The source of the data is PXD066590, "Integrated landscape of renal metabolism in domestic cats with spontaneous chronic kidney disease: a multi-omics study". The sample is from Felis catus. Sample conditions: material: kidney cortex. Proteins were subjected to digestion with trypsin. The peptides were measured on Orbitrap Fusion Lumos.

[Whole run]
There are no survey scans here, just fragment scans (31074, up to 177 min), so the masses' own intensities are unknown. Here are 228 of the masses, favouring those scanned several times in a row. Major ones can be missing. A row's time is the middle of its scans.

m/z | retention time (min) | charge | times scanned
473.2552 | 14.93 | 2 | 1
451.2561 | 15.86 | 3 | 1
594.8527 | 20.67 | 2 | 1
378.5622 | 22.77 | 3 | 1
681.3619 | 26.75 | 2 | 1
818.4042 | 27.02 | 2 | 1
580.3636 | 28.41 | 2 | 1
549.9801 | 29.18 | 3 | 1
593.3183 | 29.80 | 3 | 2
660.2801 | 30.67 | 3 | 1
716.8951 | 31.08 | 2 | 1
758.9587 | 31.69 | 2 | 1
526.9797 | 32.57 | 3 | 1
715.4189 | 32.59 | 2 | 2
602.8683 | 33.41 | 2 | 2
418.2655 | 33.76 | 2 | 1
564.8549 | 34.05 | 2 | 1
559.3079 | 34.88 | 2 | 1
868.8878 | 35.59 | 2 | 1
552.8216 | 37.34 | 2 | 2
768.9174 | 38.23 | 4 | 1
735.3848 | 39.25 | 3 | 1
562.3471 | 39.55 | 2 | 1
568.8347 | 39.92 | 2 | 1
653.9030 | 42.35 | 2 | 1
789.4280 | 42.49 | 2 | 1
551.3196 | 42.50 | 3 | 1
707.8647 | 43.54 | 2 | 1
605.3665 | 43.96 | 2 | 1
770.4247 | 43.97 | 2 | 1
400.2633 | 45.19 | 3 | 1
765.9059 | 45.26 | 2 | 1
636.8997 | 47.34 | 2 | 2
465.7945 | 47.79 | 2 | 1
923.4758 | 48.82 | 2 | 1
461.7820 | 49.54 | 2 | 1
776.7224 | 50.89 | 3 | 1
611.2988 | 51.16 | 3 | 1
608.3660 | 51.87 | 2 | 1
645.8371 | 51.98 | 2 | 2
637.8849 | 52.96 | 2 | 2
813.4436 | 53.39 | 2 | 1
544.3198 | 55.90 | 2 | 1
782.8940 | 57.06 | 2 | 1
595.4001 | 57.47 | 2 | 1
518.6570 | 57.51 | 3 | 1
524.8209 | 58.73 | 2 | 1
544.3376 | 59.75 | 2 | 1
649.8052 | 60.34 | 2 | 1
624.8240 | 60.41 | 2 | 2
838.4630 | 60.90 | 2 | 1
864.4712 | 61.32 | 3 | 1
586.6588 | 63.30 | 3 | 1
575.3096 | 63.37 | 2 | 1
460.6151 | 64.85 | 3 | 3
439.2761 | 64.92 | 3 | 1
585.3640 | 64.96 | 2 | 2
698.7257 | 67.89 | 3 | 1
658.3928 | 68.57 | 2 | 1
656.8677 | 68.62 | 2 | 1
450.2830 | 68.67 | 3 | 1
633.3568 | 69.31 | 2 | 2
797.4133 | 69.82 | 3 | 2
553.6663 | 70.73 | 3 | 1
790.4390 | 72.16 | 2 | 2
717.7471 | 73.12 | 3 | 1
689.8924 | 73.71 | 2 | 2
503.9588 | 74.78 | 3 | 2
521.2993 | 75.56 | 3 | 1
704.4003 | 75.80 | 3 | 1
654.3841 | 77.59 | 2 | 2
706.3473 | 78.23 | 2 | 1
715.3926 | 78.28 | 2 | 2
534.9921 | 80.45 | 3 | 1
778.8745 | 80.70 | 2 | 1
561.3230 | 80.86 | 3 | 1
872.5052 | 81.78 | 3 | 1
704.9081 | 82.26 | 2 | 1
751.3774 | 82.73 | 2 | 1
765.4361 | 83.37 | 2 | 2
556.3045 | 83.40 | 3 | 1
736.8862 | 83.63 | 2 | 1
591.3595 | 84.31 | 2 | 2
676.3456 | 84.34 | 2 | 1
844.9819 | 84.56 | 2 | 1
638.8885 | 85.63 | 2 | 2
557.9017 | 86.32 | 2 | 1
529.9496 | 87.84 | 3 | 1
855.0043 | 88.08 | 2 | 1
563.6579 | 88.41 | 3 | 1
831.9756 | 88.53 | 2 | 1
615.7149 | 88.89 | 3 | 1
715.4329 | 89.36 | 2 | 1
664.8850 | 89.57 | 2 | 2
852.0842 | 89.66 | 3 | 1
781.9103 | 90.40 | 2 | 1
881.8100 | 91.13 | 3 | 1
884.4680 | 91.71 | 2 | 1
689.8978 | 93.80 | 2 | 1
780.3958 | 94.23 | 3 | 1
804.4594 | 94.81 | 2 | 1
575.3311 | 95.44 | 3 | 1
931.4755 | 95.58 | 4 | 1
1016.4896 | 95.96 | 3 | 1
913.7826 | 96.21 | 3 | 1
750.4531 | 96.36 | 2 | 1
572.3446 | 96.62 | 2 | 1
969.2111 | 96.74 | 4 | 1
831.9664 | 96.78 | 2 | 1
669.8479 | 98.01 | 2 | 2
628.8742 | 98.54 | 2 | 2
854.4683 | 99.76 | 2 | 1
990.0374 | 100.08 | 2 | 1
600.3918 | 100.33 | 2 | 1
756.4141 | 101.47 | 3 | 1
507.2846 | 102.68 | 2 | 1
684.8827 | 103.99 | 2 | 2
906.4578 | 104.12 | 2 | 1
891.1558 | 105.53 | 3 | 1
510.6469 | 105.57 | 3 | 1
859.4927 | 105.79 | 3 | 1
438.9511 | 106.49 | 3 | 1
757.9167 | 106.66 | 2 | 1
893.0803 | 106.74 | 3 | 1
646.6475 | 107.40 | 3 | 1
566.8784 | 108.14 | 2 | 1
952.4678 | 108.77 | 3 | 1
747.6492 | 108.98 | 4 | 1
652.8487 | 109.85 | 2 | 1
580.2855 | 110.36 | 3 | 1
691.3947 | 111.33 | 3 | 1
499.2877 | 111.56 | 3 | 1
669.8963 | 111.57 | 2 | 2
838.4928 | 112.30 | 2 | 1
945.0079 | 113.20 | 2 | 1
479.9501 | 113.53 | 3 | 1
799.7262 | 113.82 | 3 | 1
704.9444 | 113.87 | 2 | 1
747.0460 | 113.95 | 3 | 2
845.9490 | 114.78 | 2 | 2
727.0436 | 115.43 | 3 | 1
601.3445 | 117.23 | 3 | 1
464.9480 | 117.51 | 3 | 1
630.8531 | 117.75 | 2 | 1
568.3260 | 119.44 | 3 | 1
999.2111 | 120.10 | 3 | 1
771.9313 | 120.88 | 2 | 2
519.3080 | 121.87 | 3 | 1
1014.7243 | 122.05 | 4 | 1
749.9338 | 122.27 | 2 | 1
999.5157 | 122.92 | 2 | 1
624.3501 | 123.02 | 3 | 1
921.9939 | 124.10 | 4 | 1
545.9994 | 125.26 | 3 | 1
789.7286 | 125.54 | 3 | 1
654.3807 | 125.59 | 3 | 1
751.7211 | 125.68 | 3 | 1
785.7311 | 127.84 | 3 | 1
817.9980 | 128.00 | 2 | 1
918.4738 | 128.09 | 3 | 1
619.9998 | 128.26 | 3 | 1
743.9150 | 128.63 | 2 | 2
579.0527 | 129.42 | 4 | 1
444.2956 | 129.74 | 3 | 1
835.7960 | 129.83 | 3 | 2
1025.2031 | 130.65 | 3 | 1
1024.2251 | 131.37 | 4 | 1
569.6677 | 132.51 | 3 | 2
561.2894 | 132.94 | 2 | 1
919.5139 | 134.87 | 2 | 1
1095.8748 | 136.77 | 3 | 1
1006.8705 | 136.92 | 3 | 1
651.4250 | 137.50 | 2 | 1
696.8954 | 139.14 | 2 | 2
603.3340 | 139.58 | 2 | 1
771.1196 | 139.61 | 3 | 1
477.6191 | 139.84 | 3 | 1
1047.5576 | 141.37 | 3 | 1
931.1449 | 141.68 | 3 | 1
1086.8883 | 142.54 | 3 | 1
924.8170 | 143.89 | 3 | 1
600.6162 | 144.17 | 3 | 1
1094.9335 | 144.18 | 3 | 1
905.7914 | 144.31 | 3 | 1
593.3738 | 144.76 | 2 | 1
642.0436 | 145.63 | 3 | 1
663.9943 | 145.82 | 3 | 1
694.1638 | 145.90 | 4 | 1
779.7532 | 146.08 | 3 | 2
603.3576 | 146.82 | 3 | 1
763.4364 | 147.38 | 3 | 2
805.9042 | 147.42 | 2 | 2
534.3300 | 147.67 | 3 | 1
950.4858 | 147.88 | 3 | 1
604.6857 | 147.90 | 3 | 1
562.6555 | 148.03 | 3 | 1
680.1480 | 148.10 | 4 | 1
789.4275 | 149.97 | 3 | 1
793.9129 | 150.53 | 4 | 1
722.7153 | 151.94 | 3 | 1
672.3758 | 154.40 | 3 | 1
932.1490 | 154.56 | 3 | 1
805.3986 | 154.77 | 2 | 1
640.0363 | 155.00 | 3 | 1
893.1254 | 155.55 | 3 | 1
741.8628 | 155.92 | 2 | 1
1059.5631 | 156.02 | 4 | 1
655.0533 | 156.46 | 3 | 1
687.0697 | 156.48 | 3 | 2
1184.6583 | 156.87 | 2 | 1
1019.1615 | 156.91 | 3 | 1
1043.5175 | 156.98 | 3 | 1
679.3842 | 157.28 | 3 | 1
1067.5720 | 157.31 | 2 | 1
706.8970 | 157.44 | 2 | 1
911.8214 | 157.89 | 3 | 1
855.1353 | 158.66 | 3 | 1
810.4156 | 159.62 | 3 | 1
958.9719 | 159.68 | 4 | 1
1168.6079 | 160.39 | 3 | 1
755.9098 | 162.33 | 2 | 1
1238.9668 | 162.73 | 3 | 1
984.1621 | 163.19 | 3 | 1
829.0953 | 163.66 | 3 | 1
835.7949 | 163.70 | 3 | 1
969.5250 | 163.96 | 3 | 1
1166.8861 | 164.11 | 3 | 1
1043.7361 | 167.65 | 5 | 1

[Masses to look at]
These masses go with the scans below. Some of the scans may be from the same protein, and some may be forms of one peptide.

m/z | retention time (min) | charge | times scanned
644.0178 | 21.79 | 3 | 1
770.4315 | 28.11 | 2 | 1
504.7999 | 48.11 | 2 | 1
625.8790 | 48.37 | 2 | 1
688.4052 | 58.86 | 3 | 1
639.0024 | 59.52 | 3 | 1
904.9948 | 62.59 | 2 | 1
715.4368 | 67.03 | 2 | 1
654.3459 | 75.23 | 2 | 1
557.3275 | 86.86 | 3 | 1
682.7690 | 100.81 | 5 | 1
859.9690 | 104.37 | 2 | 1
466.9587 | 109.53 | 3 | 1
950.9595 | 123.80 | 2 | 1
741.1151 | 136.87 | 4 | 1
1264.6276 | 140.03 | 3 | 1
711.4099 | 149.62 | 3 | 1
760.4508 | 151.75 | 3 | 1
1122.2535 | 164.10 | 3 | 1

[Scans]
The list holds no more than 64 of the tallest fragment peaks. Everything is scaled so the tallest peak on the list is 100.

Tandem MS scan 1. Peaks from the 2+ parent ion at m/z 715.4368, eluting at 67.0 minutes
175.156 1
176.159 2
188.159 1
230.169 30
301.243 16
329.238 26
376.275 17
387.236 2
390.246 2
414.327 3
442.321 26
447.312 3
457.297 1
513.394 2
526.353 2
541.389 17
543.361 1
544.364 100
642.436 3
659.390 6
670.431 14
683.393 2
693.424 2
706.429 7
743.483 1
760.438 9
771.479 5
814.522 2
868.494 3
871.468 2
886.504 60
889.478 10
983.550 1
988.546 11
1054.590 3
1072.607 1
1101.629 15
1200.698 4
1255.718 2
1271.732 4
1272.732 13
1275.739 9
Candidate: [+229.1629]-VLVETDPAK[+229.1629] - near certain
Fragment annotation: 230.169: tag ion; 301.243: a1; 329.238: b1; 376.275: y1; 414.327: a2; 442.321: b2; 447.312: y2; 513.394: a3; 526.353: y3-H2O; 541.389: b3; 544.364: y3; 642.436: a4; 659.390: y4; 670.431: b4; 706.429: prec-H2O++; 743.483: a5; 760.438: y5; 771.479: b5; 868.494: b6-H2O; 871.468: y6-H2O; 886.504: b6; 889.478: y6; 983.550: b7; 988.546: y7; 1054.590: b8; 1101.629: y8

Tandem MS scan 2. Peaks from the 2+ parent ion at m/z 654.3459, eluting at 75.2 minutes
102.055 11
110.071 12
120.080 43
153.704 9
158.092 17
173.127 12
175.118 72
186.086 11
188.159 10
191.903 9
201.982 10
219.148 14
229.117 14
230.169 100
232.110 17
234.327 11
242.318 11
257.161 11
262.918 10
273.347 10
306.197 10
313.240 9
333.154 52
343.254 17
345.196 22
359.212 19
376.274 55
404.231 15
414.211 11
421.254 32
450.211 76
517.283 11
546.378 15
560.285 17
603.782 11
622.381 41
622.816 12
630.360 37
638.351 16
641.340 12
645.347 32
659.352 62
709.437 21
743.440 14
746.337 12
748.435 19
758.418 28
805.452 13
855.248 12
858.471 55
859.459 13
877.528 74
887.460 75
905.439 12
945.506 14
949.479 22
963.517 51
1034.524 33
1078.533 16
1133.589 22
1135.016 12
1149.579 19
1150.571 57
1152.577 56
Candidate: [+229.1629]-EGTLLDSMGR - near certain
Fragment annotation: 102.055: imm E; 158.092: y1-NH3; 175.118: y1; 230.169: tag ion; 359.212: b1; 450.211: y4; 517.283: b3; 630.360: b4; 645.347: prec-H2O++; 743.440: b5; 858.471: b6; 945.506: b7; 949.479: y9; 1133.589: b9
Probably mixed in: [+229.1629]-DGTGVVEFVR (2+, m/z 654.36): 421.254: y3; 560.285: b4; 659.352: b5; 748.435: y6; 758.418: b6; 805.452: y7; 887.460: b7; 963.517: y9; 1034.524: b8

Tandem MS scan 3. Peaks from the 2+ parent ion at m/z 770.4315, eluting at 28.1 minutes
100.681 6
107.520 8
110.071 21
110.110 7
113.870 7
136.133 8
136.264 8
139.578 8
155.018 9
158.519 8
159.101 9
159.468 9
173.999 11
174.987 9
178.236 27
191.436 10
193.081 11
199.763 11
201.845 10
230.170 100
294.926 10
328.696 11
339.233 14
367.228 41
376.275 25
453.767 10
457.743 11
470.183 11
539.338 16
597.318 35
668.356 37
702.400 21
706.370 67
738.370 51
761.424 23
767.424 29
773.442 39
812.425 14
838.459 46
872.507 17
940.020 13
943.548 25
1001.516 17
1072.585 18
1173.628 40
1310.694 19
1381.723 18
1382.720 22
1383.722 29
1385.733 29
Candidate: [+229.1629]-HTEAVAYYK[+229.1629] - near certain
Fragment annotation: 110.071: imm H; 230.170: tag ion; 339.233: a1; 367.228: b1; 376.275: y1; 539.338: y2; 597.318: b3; 668.356: b4; 702.400: y3; 761.424: prec-H2O++; 767.424: b5; 773.442: y4; 838.459: b6; 872.507: y5; 943.548: y6; 1001.516: b7; 1072.585: y7; 1173.628: y8

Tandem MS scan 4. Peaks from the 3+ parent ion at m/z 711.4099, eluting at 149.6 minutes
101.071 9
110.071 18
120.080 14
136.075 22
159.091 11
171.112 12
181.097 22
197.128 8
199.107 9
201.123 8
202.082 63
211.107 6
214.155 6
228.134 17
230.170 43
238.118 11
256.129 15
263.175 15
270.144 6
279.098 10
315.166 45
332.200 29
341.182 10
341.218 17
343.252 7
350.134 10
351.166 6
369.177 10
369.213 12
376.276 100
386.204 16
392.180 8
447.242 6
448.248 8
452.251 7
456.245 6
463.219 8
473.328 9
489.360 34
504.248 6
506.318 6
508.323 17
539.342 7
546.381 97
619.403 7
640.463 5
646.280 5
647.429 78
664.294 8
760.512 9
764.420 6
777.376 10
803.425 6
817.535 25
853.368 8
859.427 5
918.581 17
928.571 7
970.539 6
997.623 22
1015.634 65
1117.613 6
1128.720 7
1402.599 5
Candidate: not identified

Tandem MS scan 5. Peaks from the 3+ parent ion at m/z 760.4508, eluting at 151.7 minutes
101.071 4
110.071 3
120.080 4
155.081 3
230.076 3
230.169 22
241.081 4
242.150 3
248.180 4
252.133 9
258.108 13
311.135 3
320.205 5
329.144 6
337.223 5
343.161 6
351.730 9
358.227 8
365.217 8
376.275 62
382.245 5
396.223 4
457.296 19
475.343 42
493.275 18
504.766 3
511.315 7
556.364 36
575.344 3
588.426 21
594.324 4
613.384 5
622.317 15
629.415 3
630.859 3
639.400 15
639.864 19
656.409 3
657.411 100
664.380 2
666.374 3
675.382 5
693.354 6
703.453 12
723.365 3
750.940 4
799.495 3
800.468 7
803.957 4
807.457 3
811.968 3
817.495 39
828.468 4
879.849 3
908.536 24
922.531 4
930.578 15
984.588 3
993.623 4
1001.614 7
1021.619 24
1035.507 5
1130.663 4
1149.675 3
Candidate: [+229.1629]-QVVTPPGLQEAINDLVK[+229.1629] - near certain
Fragment annotation: 101.071: imm Q; 155.081: int(PG); 230.076: int(ND); 230.169: tag ion; 242.150: int(LQ); 252.133: int(PPG); 258.108: int(QE); 311.135: int(QEA-H2O); 329.144: int(QEA); 343.161: int(IND); 358.227: b1; 365.217: int(PPGL); 376.275: y1; 396.223: int(PGLQ); 457.296: b2; 475.343: y2; 493.275: int(PPGLQ); 556.364: b3; 588.426: y3; 622.317: int(PPGLQE); 629.415: a4; 639.400: b4-H2O; 657.411: b4; 703.453: y4; 800.468: y5-NH3; 811.968: y13++; 817.495: y5; 908.536: b7; 930.578: y6; 984.588: y7-NH3; 993.623: a8; 1001.614: y7; 1021.619: b8; 1130.663: y8; 1149.675: b9

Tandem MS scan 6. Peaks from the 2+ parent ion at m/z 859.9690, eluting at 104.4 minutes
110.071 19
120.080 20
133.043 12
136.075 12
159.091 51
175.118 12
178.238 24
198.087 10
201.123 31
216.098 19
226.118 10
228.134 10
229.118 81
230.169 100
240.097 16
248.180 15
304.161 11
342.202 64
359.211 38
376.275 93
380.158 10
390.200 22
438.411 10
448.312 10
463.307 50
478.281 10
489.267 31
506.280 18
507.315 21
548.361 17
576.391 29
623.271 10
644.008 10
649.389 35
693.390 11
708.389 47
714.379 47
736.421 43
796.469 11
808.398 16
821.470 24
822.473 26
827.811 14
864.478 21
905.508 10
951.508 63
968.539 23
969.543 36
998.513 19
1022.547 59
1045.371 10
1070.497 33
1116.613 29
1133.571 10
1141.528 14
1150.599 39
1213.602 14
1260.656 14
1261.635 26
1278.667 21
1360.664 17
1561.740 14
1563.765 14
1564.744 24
Candidate: DLLVQQASQC[+57.0215]LSK[+229.1629] - near certain
Fragment annotation: 133.043: imm C(cam); 201.123: a2; 229.118: b2; 230.169: tag ion; 342.202: b3; 376.275: y1; 463.307: y2; 576.391: y3; 736.421: y4; 864.478: y5; 951.508: y6; 1022.547: y7; 1133.571: y8-NH3; 1150.599: y8; 1260.656: y9-H2O; 1261.635: y9-NH3; 1278.667: y9

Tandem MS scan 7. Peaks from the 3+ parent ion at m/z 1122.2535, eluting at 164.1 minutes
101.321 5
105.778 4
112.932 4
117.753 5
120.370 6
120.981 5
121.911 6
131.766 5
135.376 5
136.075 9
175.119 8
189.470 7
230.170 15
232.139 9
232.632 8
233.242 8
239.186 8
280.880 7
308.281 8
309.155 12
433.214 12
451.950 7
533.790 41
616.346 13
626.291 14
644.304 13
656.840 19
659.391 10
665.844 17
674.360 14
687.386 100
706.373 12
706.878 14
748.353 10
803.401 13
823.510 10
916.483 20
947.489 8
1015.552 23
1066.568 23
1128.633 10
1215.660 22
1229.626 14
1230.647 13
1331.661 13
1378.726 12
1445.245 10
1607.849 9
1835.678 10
Candidate: [+229.1629]-VGETAPPNAYTVTDLVEYSIVIEQLSNGR - near certain
Fragment annotation: 136.075: imm Y; 175.119: y1; 230.170: tag ion; 232.139: y2; 309.155: int(PPN); 433.214: y4; 616.346: b4; 644.304: int(PPNAYT); 659.391: a5; 674.360: y6; 687.386: b5; 803.401: y7; 916.483: y8; 1015.552: y9; 1066.568: b9; 1128.633: y10; 1215.660: y11; 1229.626: b10; 1378.726: y12

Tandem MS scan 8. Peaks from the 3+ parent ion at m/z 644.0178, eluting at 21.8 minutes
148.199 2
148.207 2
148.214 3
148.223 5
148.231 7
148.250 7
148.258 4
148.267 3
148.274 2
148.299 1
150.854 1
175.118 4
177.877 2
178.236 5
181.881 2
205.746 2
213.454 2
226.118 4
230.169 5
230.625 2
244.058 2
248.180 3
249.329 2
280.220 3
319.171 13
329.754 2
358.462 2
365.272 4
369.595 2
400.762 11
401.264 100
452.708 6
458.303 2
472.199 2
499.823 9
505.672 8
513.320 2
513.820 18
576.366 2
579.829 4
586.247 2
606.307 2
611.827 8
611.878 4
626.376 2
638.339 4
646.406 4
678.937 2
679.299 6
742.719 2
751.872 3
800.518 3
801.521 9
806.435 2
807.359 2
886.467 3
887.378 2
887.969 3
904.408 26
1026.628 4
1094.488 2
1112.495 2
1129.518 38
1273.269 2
Candidate: [+229.1629]-K[+229.1629]VDPQPQSTGDGSR - very likely
Fragment annotation: 175.118: y1; 226.118: int(PQ); 230.169: tag ion; 319.171: y3; 401.264: b3++; 452.708: y9++; 513.820: b5++; 586.247: int(PQSTGD); 626.376: b7++; 638.339: prec-NH3+++; 679.299: y7; 801.521: b3; 806.435: b11++; 807.359: y8; 887.378: y9-NH3; 904.408: y9; 1026.628: b5; 1112.495: y11-NH3; 1129.518: y11

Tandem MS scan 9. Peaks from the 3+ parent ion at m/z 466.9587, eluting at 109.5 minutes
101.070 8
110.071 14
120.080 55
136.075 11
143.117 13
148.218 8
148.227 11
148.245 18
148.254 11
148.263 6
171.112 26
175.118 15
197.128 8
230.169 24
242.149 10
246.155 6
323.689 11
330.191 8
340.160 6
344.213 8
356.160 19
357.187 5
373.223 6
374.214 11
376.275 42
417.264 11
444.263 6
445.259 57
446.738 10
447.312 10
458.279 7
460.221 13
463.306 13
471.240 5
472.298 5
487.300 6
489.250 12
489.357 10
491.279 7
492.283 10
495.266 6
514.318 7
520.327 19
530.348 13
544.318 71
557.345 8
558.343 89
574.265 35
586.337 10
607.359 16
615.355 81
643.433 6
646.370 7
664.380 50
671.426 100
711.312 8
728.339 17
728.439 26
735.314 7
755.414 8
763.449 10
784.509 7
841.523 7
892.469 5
Candidate: [+229.1629]-NTLLIAGLQAR - near certain
Fragment annotation: 101.070: imm Q; 143.117: int(GL-CO); 171.112: int(GL); 175.118: y1; 230.169: tag ion; 242.149: int(LQ); 246.155: y2; 344.213: b1; 357.187: y3-NH3; 374.214: y3; 417.264: a2; 445.259: b2; 487.300: y4; 530.348: a3; 544.318: y5; 558.343: b3; 615.355: y6; 643.433: a4; 671.426: b4; 728.439: y7; 784.509: b5; 841.523: y8

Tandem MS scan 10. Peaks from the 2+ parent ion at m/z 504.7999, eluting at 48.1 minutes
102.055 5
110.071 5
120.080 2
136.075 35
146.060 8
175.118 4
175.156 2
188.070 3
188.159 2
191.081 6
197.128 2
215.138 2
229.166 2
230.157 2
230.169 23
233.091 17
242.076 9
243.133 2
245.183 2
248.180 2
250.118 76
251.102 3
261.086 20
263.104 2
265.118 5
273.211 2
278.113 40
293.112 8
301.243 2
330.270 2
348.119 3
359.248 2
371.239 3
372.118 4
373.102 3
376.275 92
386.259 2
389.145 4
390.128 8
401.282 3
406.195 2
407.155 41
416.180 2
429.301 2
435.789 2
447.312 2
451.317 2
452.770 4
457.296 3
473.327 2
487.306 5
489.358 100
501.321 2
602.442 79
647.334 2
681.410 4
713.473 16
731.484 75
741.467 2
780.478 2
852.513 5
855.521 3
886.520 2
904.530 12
Candidate: no peptide assigned

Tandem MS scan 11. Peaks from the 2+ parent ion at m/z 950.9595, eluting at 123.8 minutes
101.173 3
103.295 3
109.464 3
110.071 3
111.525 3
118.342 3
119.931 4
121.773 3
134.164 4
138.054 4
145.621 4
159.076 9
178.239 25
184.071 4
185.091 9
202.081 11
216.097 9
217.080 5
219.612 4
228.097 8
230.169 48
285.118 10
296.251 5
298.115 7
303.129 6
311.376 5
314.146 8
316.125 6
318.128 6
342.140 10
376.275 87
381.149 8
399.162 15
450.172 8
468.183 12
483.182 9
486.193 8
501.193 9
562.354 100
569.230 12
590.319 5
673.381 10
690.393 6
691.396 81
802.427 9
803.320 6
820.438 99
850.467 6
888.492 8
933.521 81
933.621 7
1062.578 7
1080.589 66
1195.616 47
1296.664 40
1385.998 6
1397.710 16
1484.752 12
Candidate: TGGSGGSTTDFLEEWK[+229.1629] - near certain
Fragment annotation: 159.076: b2; 184.071: int(GGS-H2O); 202.081: int(GGS); 216.097: b3; 217.080: int(TD); 230.169: tag ion; 285.118: b4-H2O; 303.129: b4; 318.128: int(TTD); 342.140: b5-H2O; 376.275: y1; 399.162: b6-H2O; 486.193: b7-H2O; 562.354: y2; 673.381: y3-H2O; 691.396: y3; 802.427: y4-H2O; 803.320: b10-H2O; 820.438: y4; 933.521: y5; 1062.578: y6-H2O; 1080.589: y6; 1195.616: y7; 1296.664: y8; 1397.710: y9; 1484.752: y10

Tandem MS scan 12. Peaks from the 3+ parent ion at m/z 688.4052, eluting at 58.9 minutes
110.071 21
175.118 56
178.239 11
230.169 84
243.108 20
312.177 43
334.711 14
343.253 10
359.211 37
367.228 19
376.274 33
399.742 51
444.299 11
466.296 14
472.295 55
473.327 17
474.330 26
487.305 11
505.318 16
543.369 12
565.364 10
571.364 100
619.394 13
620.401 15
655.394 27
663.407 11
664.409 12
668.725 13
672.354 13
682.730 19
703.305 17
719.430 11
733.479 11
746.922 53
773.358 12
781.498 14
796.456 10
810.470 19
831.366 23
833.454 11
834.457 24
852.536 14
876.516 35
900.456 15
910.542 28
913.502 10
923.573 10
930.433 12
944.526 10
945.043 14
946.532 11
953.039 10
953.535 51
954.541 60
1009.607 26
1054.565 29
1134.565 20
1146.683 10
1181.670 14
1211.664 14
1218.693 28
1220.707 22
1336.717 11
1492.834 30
Candidate: [+229.1629]-ELVPIAAQVDK[+229.1629]EHR - near certain
Fragment annotation: 110.071: imm H; 175.118: y1; 230.169: tag ion; 312.177: y2; 359.211: b1; 399.742: y4++; 444.299: a2; 472.295: b2; 487.305: int(K[+229.1629]E); 543.369: a3; 571.364: b3; 682.730: prec-NH3+++; 746.922: y11++; 781.498: b5; 796.456: y12++; 852.536: b6; 876.516: b12++; 913.502: y5; 923.573: b7; 945.043: b13++; 1211.664: y8; 1492.834: y11

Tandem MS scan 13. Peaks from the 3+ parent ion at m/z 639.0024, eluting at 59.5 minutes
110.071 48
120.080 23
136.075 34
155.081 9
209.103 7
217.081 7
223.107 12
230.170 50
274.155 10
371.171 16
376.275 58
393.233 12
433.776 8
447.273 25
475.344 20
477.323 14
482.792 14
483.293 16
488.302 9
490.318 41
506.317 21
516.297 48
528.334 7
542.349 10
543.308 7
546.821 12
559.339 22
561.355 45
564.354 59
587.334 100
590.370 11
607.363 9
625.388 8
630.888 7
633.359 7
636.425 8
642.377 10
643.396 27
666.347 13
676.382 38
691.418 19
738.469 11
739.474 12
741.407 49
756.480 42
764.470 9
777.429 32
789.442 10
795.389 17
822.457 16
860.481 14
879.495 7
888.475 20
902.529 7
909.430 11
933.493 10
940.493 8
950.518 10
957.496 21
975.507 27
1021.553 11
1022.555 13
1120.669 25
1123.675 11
Candidate: [+229.1629]-TGQAPGFSYTDANK[+229.1629] - near certain
Fragment annotation: 120.080: imm F; 136.075: imm Y; 155.081: int(PG); 217.081: int(TD); 230.170: tag ion; 376.275: y1; 488.302: a3; 490.318: y2; 516.297: b3; 559.339: a4; 561.355: y3; 587.334: b4; 676.382: y4; 741.407: b6; 777.429: y5; 860.481: a7; 888.475: b7; 940.493: y6; 957.496: b8-H2O; 975.507: b8
Probably mixed in: [+229.1629]-GQQVFLK[+229.1629] (2+, m/z 639.40): 543.308: b3; 636.425: y3; 642.377: b4; 789.442: b5; 902.529: b6

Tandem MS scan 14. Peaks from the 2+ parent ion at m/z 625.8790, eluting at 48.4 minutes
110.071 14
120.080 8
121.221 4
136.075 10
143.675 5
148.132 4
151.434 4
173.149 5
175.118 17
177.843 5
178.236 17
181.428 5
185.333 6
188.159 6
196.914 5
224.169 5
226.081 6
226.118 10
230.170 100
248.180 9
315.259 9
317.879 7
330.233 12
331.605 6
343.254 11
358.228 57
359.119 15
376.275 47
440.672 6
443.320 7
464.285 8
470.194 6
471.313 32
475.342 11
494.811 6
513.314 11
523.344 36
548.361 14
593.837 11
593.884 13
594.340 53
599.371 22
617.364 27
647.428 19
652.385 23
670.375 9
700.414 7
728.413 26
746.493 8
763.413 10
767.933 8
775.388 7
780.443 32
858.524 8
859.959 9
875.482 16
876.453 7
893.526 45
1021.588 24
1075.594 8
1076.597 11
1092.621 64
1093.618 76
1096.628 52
Candidate: SPK[+229.1629]GEFK[+229.1629] - likely
Fragment annotation: 120.080: imm F; 230.170: tag ion; 376.275: y1; 523.344: y2; 599.371: b4; 617.364: prec-NH3++; 652.385: y3; 700.414: a5; 728.413: b5; 875.482: b6

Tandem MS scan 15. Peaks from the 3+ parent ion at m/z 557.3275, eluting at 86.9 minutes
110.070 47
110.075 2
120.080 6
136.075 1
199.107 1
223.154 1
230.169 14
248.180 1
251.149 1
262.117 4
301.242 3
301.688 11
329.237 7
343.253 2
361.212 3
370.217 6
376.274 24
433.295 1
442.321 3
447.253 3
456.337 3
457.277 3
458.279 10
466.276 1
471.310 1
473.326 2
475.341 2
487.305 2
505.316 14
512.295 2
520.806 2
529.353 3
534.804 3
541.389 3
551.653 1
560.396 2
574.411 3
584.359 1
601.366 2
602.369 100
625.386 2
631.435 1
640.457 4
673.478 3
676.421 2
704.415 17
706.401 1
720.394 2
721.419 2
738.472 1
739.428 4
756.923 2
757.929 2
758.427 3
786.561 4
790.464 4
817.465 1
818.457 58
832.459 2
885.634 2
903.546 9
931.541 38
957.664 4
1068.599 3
Candidate: [+229.1629]-VEVFNLHPEK[+229.1629] - near certain
Fragment annotation: 110.070: imm H; 120.080: imm F; 223.154: int(LH-CO); 230.169: tag ion; 251.149: int(LH); 262.117: int(FN); 301.242: a1; 301.688: y3++; 329.237: b1; 361.212: y4-H2O++; 370.217: y4++; 376.274: y1; 458.279: b2; 487.305: y2-H2O; 505.316: y2; 529.353: a3; 534.804: b7++; 551.653: prec-NH3+++; 584.359: y3-H2O; 602.369: y3; 676.421: a4; 704.415: b4; 721.419: y4-H2O; 739.428: y4; 790.464: a5; 818.457: b5; 903.546: a6; 931.541: b6; 1068.599: b7

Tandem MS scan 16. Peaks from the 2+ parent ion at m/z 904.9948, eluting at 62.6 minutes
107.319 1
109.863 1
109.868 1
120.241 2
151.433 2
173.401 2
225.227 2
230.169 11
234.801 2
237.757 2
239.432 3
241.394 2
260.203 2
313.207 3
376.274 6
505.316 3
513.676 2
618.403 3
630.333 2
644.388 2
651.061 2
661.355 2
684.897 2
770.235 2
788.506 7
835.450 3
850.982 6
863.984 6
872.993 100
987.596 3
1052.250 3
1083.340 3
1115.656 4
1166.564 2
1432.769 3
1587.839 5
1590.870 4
Candidate: not identified

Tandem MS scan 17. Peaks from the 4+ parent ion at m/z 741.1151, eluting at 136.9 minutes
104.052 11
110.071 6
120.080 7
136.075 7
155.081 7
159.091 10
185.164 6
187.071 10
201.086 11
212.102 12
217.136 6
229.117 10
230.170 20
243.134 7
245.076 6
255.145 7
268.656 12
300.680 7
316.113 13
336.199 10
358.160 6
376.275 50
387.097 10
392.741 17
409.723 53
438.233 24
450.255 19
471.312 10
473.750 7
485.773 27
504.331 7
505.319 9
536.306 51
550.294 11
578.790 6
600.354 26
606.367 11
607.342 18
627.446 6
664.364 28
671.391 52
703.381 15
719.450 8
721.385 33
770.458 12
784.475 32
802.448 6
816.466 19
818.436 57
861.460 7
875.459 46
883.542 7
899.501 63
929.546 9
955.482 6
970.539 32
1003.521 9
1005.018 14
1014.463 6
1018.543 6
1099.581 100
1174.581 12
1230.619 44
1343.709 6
Candidate: [+229.1629]-LQEALDAEMLEDEAGGGGAGPGGAC[+57.0215]K[+229.1629] - near certain
Fragment annotation: 104.052: imm M; 155.081: int(GP); 187.071: int(DA); 201.086: int(EA); 212.102: int(GPG); 229.117: int(LD); 230.170: tag ion; 243.134: int(LE); 245.076: int(ED); 268.656: y2++; 316.113: int(DAE); 358.160: int(LED); 376.275: y1; 409.723: y6++; 438.233: y7++; 471.312: b2; 473.750: y8++; 536.306: y2; 600.354: b3; 607.342: y3; 664.364: y4; 671.391: b4; 721.385: y5; 784.475: b5; 818.436: y6; 875.459: y7; 899.501: b6; 970.539: b7; 1003.521: y9; 1099.581: b8; 1174.581: y12; 1230.619: b9; 1343.709: b10

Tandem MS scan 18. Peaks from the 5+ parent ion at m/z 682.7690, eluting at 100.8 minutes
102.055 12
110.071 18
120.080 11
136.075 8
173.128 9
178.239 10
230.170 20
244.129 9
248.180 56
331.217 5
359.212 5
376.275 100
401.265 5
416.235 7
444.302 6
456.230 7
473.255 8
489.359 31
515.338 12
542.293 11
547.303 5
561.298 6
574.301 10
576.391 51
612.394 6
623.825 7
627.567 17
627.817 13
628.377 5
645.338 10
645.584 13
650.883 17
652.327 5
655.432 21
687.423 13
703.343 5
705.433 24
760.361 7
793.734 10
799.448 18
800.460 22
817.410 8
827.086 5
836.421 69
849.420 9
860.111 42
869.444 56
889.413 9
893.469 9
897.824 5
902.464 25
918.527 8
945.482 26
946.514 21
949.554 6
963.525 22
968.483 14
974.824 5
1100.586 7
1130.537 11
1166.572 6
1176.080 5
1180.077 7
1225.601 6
Candidate: unidentified

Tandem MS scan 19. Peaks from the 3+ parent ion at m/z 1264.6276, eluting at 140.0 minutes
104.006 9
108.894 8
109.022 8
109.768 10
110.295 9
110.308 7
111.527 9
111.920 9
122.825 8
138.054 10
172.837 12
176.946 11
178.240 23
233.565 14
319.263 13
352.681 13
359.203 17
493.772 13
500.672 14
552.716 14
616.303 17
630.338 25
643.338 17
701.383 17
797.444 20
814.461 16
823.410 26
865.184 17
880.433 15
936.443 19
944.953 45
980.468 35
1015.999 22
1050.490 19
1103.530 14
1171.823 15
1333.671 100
Candidate: [+229.1629]-REDAITQQNTMQNEAASLLDPGSSYLLQEPSR - very likely
Fragment annotation: 359.203: y3; 616.303: y5; 630.338: b3; 643.338: b9++; 701.383: b4; 814.461: b5; 823.410: b12++; 880.433: b13++; 936.443: b14-NH3++; 944.953: b14++; 980.468: b15++; 1015.999: b16++; 1333.671: y12

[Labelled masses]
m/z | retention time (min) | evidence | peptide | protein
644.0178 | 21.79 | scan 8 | [+229.1629]-K[+229.1629]VDPQPQSTGDGSR | EPS15L1
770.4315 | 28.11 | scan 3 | [+229.1629]-HTEAVAYYK[+229.1629] | SGTA
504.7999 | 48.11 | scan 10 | no label | -
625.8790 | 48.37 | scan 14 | SPK[+229.1629]GEFK[+229.1629] (uncertain) | CLINT1, if the peptide is right
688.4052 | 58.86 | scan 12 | [+229.1629]-ELVPIAAQVDK[+229.1629]EHR | ACADS
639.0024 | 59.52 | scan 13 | [+229.1629]-TGQAPGFSYTDANK[+229.1629] | CYCS
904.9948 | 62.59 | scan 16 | no label | -
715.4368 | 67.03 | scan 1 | [+229.1629]-VLVETDPAK[+229.1629] | ECI1
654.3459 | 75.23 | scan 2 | [+229.1629]-EGTLLDSMGR | EPS15L1
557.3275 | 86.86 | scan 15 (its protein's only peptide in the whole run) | [+229.1629]-VEVFNLHPEK[+229.1629] | CD38 (rests on one peptide)
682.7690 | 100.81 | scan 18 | no label | -
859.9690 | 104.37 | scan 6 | DLLVQQASQC[+57.0215]LSK[+229.1629] | HNRNPUL2
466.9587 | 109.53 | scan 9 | [+229.1629]-NTLLIAGLQAR | DDOST
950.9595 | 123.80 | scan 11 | TGGSGGSTTDFLEEWK[+229.1629] | PAWR
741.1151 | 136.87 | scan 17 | [+229.1629]-LQEALDAEMLEDEAGGGGAGPGGAC[+57.0215]K[+229.1629] | HNRNPUL2
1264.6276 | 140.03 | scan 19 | [+229.1629]-REDAITQQNTMQNEAASLLDPGSSYLLQEPSR | PAWR
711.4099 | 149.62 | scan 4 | no label | -
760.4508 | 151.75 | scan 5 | [+229.1629]-QVVTPPGLQEAINDLVK[+229.1629] | PGM3
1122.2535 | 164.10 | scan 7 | [+229.1629]-VGETAPPNAYTVTDLVEYSIVIEQLSNGR | DDOST

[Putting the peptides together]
- Scans 2 and 8: 2 peptides of Trans-golgi network protein 2 (EPS15L1, A0ABI7W0I8). These scans cover residues 107-120 and 508-517 of its 589 residues.
- Scans 6 and 17: 2 peptides of Uncharacterized protein (HNRNPUL2, A0ABI7YLJ9). These scans cover residues 33-58 and 510-522 of its 747 residues.
- Scans 7 and 9: 2 peptides of Dolichyl-diphosphooligosaccharide--protein glycosyltransferase 48 kDa subunit (DDOST, A0ABI7ZZI5). These scans cover residues 223-233 and 299-327 of its 448 residues.
- Scans 11 and 19: 2 peptides of Pro-apoptotic WT1 regulator (PAWR, A0ABI7X3Y7). These scans cover residues 8-23 and 192-223 of its 347 residues.